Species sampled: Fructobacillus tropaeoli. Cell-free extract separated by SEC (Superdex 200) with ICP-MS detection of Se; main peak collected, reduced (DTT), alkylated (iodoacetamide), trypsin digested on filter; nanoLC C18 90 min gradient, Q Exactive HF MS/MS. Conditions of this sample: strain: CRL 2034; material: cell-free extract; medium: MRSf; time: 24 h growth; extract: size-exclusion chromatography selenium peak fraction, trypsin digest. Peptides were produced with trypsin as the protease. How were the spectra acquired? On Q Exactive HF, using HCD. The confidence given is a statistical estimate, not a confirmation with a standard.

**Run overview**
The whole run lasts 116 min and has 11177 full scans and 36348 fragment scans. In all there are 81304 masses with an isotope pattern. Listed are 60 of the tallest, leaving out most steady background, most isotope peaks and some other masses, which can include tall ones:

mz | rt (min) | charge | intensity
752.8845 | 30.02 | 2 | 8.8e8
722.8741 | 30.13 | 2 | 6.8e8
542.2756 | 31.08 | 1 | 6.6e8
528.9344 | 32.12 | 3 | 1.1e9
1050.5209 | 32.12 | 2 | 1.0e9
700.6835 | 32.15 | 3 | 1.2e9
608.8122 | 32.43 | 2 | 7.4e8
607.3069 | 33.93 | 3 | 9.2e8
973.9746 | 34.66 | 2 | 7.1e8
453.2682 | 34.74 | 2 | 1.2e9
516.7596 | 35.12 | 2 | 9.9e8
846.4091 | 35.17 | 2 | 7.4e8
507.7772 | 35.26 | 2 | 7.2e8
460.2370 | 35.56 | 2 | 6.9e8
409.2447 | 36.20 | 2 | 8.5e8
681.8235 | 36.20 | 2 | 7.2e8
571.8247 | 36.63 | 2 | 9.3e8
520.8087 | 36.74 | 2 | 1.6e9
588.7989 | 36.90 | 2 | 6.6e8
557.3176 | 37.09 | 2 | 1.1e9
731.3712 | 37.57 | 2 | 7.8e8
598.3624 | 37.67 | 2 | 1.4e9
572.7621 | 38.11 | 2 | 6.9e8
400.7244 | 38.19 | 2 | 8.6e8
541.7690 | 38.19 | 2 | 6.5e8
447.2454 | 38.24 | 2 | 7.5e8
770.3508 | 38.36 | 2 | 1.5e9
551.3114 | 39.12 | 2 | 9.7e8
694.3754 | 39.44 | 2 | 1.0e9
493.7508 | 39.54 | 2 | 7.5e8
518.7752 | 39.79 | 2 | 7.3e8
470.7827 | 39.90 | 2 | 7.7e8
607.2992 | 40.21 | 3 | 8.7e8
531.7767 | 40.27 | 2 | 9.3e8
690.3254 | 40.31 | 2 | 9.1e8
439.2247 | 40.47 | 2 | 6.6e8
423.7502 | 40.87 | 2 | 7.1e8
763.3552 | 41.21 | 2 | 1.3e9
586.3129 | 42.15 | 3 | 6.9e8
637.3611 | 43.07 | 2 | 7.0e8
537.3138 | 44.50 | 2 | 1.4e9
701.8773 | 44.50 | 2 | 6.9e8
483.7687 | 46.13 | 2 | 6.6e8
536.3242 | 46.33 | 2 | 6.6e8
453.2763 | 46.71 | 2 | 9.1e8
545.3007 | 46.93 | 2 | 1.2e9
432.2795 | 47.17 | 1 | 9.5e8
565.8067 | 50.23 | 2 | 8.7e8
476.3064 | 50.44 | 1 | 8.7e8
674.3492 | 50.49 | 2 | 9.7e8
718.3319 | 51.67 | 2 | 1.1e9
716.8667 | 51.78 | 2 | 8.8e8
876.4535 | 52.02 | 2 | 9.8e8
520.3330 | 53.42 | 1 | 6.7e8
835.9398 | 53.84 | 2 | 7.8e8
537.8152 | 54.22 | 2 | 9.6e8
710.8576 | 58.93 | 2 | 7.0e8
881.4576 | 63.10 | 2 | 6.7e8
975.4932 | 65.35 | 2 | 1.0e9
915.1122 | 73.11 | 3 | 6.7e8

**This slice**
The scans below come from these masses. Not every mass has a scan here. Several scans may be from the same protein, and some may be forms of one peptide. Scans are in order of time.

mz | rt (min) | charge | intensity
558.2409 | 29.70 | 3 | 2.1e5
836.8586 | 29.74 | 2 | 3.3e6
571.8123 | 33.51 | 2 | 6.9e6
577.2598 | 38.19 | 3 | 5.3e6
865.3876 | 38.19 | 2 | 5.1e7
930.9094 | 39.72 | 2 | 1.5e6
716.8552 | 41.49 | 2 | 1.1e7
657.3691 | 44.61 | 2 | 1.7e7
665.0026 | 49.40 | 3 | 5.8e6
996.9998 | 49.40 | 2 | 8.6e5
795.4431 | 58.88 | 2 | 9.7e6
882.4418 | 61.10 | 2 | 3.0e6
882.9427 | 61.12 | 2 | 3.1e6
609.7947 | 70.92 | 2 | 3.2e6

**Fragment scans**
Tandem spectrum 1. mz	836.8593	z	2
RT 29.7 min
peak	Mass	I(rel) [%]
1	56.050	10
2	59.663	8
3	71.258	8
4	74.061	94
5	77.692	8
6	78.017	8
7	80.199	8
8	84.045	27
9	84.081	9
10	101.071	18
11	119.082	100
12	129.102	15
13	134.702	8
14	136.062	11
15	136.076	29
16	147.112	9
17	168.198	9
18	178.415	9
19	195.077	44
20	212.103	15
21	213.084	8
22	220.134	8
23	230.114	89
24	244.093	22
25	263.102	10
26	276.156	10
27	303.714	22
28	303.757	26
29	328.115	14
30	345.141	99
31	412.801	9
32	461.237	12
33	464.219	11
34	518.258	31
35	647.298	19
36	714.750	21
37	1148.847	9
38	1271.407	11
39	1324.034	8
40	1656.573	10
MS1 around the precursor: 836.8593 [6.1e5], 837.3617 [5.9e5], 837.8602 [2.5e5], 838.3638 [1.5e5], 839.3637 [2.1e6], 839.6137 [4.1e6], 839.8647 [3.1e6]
Explained peaks: 147.11 y1, 276.16 y2, 461.24 y4, 518.26 y5, 647.30 y6, 230.11 b2, 345.14 b3, 129.10 y1-H2O, 212.10 b2-H2O, 213.08 b2-NH3, 328.12 b3-NH3, 74.06 a1, 244.09 int(QD), 263.10 int(DF), 84.05 immonium E-H2O, 84.08 immonium K-NH3, 101.07 immonium Q, 136.08 immonium Y
Match: TQDFYNEQEGGQEK (prob. 99%)
Protein: Membrane protein involved in the export of O-antigen and teichoic acid (RfbX) (R53137_KAKDMLNK_00529, A0ABM9MRY1)

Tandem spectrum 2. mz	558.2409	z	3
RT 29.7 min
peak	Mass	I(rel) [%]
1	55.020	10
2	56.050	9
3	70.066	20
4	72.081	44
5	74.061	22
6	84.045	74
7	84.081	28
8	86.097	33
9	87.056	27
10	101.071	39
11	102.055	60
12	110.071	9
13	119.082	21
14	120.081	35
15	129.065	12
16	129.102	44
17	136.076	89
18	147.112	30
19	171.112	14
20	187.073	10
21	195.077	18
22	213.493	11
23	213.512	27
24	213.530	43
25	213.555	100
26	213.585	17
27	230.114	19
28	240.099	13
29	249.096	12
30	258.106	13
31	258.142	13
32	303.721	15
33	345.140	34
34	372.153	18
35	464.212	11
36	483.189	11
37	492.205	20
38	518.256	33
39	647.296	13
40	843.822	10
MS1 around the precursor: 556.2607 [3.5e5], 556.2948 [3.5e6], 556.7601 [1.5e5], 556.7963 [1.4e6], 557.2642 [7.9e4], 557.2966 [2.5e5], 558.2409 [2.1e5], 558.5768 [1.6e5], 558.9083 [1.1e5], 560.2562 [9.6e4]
The same neutral mass as scan 1, at another charge and at about the same time. The peaks in common include that scan's b2, b3, y1, y5 and y6.
Explained peaks: 147.11 y1, 74.06 y1²⁺, 518.26 y5, 647.30 y6, 230.11 b2, 345.14 b3, 492.21 b4, 129.10 y1-H2O, 258.14 y2-H2O, 464.21 a4, 372.15 int(NEQ), 84.05 immonium E-H2O, 84.08 immonium K-NH3, 87.06 immonium N, 101.07 immonium Q, 102.06 immonium E, 120.08 immonium F, 136.08 immonium Y
Match: TQDFYNEQEGGQEK (prob. 90%)
Protein: Membrane protein involved in the export of O-antigen and teichoic acid (RfbX) (R53137_KAKDMLNK_00529, A0ABM9MRY1)

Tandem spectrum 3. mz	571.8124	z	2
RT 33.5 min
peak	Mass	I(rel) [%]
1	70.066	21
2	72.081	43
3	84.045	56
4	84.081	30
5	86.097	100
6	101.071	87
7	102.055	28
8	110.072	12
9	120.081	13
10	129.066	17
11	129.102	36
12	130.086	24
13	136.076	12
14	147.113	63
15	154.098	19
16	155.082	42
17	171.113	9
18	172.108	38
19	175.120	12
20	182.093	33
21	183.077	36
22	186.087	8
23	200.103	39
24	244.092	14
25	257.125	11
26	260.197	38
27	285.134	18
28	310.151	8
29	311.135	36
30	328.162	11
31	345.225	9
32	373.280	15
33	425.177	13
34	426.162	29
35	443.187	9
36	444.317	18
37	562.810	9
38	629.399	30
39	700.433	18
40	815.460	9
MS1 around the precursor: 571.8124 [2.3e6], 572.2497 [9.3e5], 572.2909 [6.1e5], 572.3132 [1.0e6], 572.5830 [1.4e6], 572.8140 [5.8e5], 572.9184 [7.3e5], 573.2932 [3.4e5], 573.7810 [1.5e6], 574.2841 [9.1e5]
Explained peaks: 147.11 y1, 260.20 y2, 373.28 y3, 444.32 y4, 629.40 y6, 700.43 y7, 815.46 y8, 200.10 b2, 328.16 b3, 443.19 b4, 129.10 y1-H2O, 130.09 y1-NH3, 182.09 b2-H2O, 183.08 b2-NH3, 310.15 b3-H2O, 311.14 b3-NH3, 425.18 b4-H2O, 426.16 b4-NH3, 101.07 a1, 172.11 a2, 562.81 p-H2O²⁺, 129.07 int(AG), 186.09 int(GQ), 244.09 int(QD), 257.13 int(AGQ), 84.05 immonium Q-NH3, 84.08 immonium K-NH3, 86.10 immonium L/I
Match: QAQDAGQALLK (prob. 99%)
Protein: 2,3-bisphosphoglycerate-dependent phosphoglycerate mutase (gpmA, A0A3F3H1I0)

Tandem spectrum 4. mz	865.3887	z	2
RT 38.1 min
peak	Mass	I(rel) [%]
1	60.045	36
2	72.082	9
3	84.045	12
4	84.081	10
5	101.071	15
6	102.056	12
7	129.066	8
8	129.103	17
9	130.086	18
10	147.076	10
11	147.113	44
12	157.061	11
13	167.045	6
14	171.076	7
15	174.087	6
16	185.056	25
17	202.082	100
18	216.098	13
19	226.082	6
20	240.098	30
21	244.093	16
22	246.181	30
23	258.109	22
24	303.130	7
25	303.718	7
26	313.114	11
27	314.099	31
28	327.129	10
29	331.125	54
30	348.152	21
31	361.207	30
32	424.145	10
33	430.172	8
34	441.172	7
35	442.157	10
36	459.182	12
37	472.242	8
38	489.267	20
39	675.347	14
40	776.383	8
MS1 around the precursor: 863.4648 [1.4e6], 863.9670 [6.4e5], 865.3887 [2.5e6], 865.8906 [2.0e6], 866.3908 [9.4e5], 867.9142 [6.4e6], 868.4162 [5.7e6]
Explained peaks: 147.11 y1, 246.18 y2, 361.21 y3, 489.27 y4, 675.35 y5, 202.08 b2, 331.13 b3, 459.18 b4, 129.10 y1-H2O, 130.09 y1-NH3, 472.24 y4-NH3, 185.06 b2-NH3, 313.11 b3-H2O, 314.10 b3-NH3, 441.17 b4-H2O, 442.16 b4-NH3, 60.05 a1, 174.09 a2, 303.13 a3, 216.10 int(QS), 226.08 int(NE-H2O), 240.10 int(EQ-H2O), 244.09 int(NE), 258.11 int(EQ), 430.17 int(WQD), 72.08 immonium V, 84.05 immonium E-H2O, 84.08 immonium K-NH3, 101.07 immonium Q, 102.06 immonium E
Match: SNEQSTSGYTWQDVK (prob. 99%)
Protein: Nicotinamide riboside transporter PnuC (PnuC) (R53137_KAKDMLNK_00591, A0ABM9MS38)

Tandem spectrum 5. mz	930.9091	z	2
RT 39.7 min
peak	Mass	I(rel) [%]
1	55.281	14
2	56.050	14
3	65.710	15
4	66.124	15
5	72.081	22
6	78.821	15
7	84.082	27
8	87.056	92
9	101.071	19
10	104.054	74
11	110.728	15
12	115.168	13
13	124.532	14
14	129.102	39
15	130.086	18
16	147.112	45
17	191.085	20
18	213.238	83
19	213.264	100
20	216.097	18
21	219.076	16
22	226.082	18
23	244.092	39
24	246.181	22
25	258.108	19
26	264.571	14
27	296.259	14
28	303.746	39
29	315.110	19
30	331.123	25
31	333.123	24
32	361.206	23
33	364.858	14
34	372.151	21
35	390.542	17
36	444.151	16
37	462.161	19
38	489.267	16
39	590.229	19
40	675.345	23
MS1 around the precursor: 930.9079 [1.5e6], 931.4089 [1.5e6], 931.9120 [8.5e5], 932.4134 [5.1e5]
Relative to scan 4, this peptide measures about 131.04 Da heavier. Recurring here: scan 4's y1, y2, y3, y4 and y5. Moved by the same mass: scan 4's b2 to 333.12 (b3 here), b3 to 462.16 (b4 here), b4 to 590.23 (b5 here).
Explained peaks: 147.11 y1, 246.18 y2, 361.21 y3, 489.27 y4, 675.35 y5, 219.08 b2, 333.12 b3, 462.16 b4, 590.23 b5, 129.10 y1-H2O, 130.09 y1-NH3, 315.11 b3-H2O, 444.15 b4-H2O, 191.09 a2, 331.12 int(SNE), 372.15 int(NEQ), 72.08 immonium V, 84.08 immonium K-NH3, 87.06 immonium N, 101.07 immonium Q, 104.05 immonium M
Match: MSNEQSTSGYTWQDVK (prob. 99%)
Protein: Nicotinamide riboside transporter PnuC (PnuC) (R53137_KAKDMLNK_00591, A0ABM9MS38)

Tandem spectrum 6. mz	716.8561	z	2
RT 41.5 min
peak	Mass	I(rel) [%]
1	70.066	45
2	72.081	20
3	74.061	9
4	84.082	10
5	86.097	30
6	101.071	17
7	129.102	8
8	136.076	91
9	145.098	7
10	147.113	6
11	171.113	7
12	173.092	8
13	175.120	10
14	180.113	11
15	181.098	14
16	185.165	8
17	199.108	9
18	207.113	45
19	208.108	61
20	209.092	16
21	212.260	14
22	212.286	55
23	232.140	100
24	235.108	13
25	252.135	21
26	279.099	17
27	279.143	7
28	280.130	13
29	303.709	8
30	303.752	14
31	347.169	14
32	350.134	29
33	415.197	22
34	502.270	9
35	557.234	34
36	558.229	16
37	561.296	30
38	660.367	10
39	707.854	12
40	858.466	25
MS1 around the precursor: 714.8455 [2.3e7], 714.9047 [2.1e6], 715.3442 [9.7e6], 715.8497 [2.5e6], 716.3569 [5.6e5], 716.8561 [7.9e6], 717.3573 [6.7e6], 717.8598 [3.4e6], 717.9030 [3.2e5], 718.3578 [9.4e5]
Explained peaks: 175.12 y1, 232.14 y2, 347.17 y3, 561.30 y5, 660.37 y6, 858.47 y8, 208.11 b2-H2O, 209.09 b2-NH3, 279.14 b3-H2O, 280.13 b3-NH3, 557.23 b5-H2O, 558.23 b5-NH3, 101.07 a1, 707.85 p-H2O²⁺, 171.11 int(PT-CO), 181.10 int(PT-H2O), 199.11 int(PT), 207.11 int(AY-CO), 235.11 int(AY), 279.10 int(YD), 350.13 int(AYD), 70.07 immonium P, 72.08 immonium V, 74.06 immonium T, 86.10 immonium L/I, 136.08 immonium Y
Match: QPAYDPTVTIDGR (prob. 99%)
Protein: 2,3-bisphosphoglycerate-dependent phosphoglycerate mutase (gpmA, A0A3F3H1I0)

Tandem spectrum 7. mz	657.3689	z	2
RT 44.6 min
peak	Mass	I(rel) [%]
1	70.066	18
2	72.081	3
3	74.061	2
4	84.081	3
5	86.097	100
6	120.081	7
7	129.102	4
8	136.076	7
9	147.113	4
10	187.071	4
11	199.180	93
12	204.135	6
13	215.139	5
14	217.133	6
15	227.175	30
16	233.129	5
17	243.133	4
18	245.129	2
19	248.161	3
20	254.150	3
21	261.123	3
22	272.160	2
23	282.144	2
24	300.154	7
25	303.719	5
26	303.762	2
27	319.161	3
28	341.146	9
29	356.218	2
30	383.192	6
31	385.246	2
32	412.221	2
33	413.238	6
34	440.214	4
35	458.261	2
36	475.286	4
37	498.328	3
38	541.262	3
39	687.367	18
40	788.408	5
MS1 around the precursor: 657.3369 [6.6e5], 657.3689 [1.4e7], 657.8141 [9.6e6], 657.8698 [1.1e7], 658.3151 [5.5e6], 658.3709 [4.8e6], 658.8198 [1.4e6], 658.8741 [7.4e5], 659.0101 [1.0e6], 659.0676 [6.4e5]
Explained peaks: 147.11 y1, 248.16 y2, 475.29 y4, 687.37 y6, 788.41 y7, 227.18 b2, 356.22 b3, 413.24 b4, 129.10 y1-H2O, 458.26 y4-NH3, 199.18 a2, 385.25 a4, 187.07 int(EG), 215.14 int(LT), 243.13 int(IE), 254.15 int(GLT-H2O), 272.16 int(GLT), 282.14 int(IEG-H2O), 300.15 int(IEG), 341.15 int(PDQ), 440.21 int(PDQV), 541.26 int(PDQVT), 70.07 immonium P, 72.08 immonium V, 74.06 immonium T, 84.08 immonium K-NH3, 86.10 immonium L/I
Match: LIEGLTPDQVTK (prob. 99%)
Protein: 2,3-bisphosphoglycerate-dependent phosphoglycerate mutase (gpmA, A0A3F3H1I0)

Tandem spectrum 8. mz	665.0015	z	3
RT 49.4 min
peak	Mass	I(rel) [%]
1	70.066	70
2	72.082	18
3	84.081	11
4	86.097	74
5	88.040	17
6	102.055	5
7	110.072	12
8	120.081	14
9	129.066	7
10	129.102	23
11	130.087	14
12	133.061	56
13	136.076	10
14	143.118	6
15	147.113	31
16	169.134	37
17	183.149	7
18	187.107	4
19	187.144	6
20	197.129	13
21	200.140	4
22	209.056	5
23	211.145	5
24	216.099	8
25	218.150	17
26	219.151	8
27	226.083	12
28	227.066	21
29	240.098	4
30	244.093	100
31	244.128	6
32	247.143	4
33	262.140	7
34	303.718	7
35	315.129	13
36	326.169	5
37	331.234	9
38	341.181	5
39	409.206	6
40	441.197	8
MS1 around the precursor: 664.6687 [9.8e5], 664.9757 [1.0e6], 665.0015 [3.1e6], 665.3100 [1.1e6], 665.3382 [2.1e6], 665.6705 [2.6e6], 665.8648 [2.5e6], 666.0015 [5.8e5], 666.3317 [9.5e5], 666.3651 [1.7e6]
Explained peaks: 147.11 y1, 218.15 y2, 331.23 y3, 244.09 b2, 315.13 b3, 129.10 y1-H2O, 130.09 y1-NH3, 200.14 y2-H2O, 226.08 b2-H2O, 227.07 b2-NH3, 88.04 a1, 216.10 a2, 183.15 int(PL-CO), 211.15 int(PL), 326.17 int(PLD), 441.20 int(PLDD), 70.07 immonium P, 84.08 immonium K-NH3, 86.10 immonium L/I, 102.06 immonium E, 110.07 immonium H
Match: DQAPLDDQHLTADELLAK (prob. 90%)
Protein: Membrane protein involved in the export of O-antigen and teichoic acid (RfbX) (R53137_KAKDMLNK_00529, A0ABM9MRY1)

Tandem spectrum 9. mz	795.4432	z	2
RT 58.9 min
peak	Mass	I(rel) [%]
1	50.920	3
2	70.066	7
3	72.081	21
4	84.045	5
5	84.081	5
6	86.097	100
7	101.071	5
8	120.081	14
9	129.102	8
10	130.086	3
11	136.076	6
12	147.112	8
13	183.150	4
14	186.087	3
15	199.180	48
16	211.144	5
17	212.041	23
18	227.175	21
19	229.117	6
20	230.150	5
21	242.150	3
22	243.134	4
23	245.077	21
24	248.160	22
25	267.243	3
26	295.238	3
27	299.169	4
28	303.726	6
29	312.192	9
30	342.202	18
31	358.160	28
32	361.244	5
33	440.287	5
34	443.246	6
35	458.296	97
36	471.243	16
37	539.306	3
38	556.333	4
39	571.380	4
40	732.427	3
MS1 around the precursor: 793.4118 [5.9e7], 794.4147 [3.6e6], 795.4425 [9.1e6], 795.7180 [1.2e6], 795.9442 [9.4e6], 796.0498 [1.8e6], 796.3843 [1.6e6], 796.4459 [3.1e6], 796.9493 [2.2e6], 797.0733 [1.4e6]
Explained peaks: 147.11 y1, 248.16 y2, 361.24 y3, 458.30 y4, 571.38 y5, 227.18 b2, 342.20 b3, 471.24 b4, 129.10 y1-H2O, 130.09 y1-NH3, 230.15 y2-H2O, 440.29 y4-H2O, 199.18 a2, 443.25 a4, 183.15 int(IP-CO), 186.09 int(GQ), 211.14 int(IP), 229.12 int(LD), 243.13 int(EL), 245.08 int(DE), 299.17 int(LGQ), 312.19 int(PLT), 358.16 int(LDE), 70.07 immonium P, 84.05 immonium E-H2O, 84.08 immonium K-NH3, 86.10 immonium L/I, 101.07 immonium Q, 136.08 immonium Y
Match: ILDELGQSYIPLTK (prob. 99%)
Protein: 2,3-bisphosphoglycerate-dependent phosphoglycerate mutase (gpmA, A0A3F3H1I0)

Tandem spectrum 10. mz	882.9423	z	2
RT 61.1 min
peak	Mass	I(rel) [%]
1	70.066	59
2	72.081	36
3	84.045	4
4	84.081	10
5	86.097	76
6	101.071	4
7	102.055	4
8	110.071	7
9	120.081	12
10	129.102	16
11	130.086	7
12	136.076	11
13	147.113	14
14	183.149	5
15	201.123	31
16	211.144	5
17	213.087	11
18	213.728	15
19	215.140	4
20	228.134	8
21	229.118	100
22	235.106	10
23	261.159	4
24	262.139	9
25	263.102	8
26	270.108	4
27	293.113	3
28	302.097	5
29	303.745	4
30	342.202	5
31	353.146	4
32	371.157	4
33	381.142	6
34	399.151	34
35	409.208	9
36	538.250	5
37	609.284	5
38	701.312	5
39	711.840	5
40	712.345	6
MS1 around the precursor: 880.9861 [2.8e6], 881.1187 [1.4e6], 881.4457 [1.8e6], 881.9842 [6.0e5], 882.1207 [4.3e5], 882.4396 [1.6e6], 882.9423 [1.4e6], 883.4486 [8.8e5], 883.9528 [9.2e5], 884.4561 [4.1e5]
Explained peaks: 147.11 y1, 262.14 y2, 409.21 y3, 538.25 y4, 701.31 y5, 711.84 y12²⁺, 229.12 b2, 342.20 b3, 129.10 y1-H2O, 130.09 y1-NH3, 201.12 a2, 183.15 int(IP-CO), 211.14 int(IP), 213.09 int(PN[Deamidated]), 235.11 int(FD-CO), 263.10 int(FD), 270.11 int(PN[Deamidated]G), 293.11 int(YE), 302.10 int(N[Deamidated]GE), 399.15 int(PN[Deamidated]GE), 609.28 int(PN[Deamidated]GEPI), 70.07 immonium P, 72.08 immonium V, 84.05 immonium E-H2O, 84.08 immonium K-NH3, 86.10 immonium L/I, 102.06 immonium E, 120.08 immonium F, 136.08 immonium Y, 712.35 y12²⁺ M+1
Match: VEIPN[Deamidated]GEPIIYEFDK selected as M+1 (prob. 90%)
Protein: 2,3-bisphosphoglycerate-dependent phosphoglycerate mutase (gpmA, A0A3F3H1I0)

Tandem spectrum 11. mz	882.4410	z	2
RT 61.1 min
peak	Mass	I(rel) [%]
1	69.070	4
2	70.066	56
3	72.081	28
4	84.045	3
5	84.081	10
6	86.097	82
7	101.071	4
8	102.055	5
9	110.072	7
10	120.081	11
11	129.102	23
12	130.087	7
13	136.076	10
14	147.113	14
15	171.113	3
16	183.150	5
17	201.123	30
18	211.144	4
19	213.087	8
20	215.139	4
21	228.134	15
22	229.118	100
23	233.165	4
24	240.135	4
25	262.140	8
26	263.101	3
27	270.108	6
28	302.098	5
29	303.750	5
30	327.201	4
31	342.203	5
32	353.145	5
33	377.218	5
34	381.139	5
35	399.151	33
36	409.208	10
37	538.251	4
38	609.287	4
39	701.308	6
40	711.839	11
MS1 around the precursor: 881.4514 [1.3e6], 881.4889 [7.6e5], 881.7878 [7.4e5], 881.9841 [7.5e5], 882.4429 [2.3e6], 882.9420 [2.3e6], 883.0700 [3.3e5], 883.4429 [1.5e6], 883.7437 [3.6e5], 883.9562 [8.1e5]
Explained peaks: 147.11 y1, 262.14 y2, 409.21 y3, 538.25 y4, 701.31 y5, 711.84 y12²⁺, 229.12 b2, 342.20 b3, 129.10 y1-H2O, 130.09 y1-NH3, 201.12 a2, 183.15 int(IP-CO), 211.14 int(IP), 213.09 int(PN[Deamidated]), 263.10 int(FD), 270.11 int(PN[Deamidated]G), 302.10 int(N[Deamidated]GE), 399.15 int(PN[Deamidated]GE), 609.29 int(PN[Deamidated]GEPI), 70.07 immonium P, 72.08 immonium V, 84.05 immonium E-H2O, 84.08 immonium K-NH3, 86.10 immonium L/I, 102.06 immonium E, 120.08 immonium F, 136.08 immonium Y
Match: VEIPN[Deamidated]GEPIIYEFDK (prob. 90%)
Protein: 2,3-bisphosphoglycerate-dependent phosphoglycerate mutase (gpmA, A0A3F3H1I0)

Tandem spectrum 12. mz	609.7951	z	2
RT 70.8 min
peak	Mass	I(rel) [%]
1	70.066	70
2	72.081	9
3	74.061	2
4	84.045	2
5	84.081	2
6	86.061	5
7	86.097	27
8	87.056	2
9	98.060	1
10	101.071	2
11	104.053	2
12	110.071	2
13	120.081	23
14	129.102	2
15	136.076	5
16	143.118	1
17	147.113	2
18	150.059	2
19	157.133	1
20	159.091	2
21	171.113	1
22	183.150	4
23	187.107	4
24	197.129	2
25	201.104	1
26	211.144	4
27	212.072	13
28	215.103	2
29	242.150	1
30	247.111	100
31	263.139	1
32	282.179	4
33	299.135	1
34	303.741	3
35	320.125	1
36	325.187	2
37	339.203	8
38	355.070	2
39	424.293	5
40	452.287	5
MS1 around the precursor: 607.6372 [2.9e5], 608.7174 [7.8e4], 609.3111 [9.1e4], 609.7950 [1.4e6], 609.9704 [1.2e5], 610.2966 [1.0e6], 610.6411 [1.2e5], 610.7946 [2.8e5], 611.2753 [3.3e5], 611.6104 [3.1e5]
Explained peaks: nothing assigned
Match: no confident match

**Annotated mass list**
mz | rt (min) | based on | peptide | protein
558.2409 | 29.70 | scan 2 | TQDFYNEQEGGQEK | Membrane protein involved in the export of O-antigen and teichoic acid (RfbX) (A0ABM9MRY1)
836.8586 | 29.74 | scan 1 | TQDFYNEQEGGQEK | Membrane protein involved in the export of O-antigen and teichoic acid (RfbX) (A0ABM9MRY1)
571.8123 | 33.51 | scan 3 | QAQDAGQALLK | gpmA
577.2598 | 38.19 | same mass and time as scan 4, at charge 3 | SNEQSTSGYTWQDVK | Nicotinamide riboside transporter PnuC (PnuC) (A0ABM9MS38)
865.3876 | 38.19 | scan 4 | SNEQSTSGYTWQDVK | Nicotinamide riboside transporter PnuC (PnuC) (A0ABM9MS38)
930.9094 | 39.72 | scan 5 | MSNEQSTSGYTWQDVK | Nicotinamide riboside transporter PnuC (PnuC) (A0ABM9MS38)
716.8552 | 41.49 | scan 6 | QPAYDPTVTIDGR | gpmA
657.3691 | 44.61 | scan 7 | LIEGLTPDQVTK | gpmA
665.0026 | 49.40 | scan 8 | DQAPLDDQHLTADELLAK | Membrane protein involved in the export of O-antigen and teichoic acid (RfbX) (A0ABM9MRY1)
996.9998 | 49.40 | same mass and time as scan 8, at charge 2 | DQAPLDDQHLTADELLAK | Membrane protein involved in the export of O-antigen and teichoic acid (RfbX) (A0ABM9MRY1)
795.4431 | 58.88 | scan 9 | ILDELGQSYIPLTK | gpmA
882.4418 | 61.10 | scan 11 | VEIPN[Deamidated]GEPIIYEFDK | gpmA
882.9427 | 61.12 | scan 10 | VEIPN[Deamidated]GEPIIYEFDK selected as M+1 | gpmA
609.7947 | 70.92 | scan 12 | no label | -

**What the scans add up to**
- Scans 1, 2 and 8: 2 peptides of Membrane protein involved in the export of O-antigen and teichoic acid (RfbX) (R53137_KAKDMLNK_00529, A0ABM9MRY1). These scans cover residues 2-15 and 17-34 of its 717 residues.
- Scans 3, 6, 7, 9, 10 and 11: 5 peptides of 2,3-bisphosphoglycerate-dependent phosphoglycerate mutase (gpmA, A0A3F3H1I0). These scans cover residues 35-45, 68-81, 124-136 and 199-225 of its 240 residues.
- Scans 4 and 5: 2 peptides of Nicotinamide riboside transporter PnuC (PnuC) (R53137_KAKDMLNK_00591, A0ABM9MS38). These scans cover residues 1-16 of its 254 residues.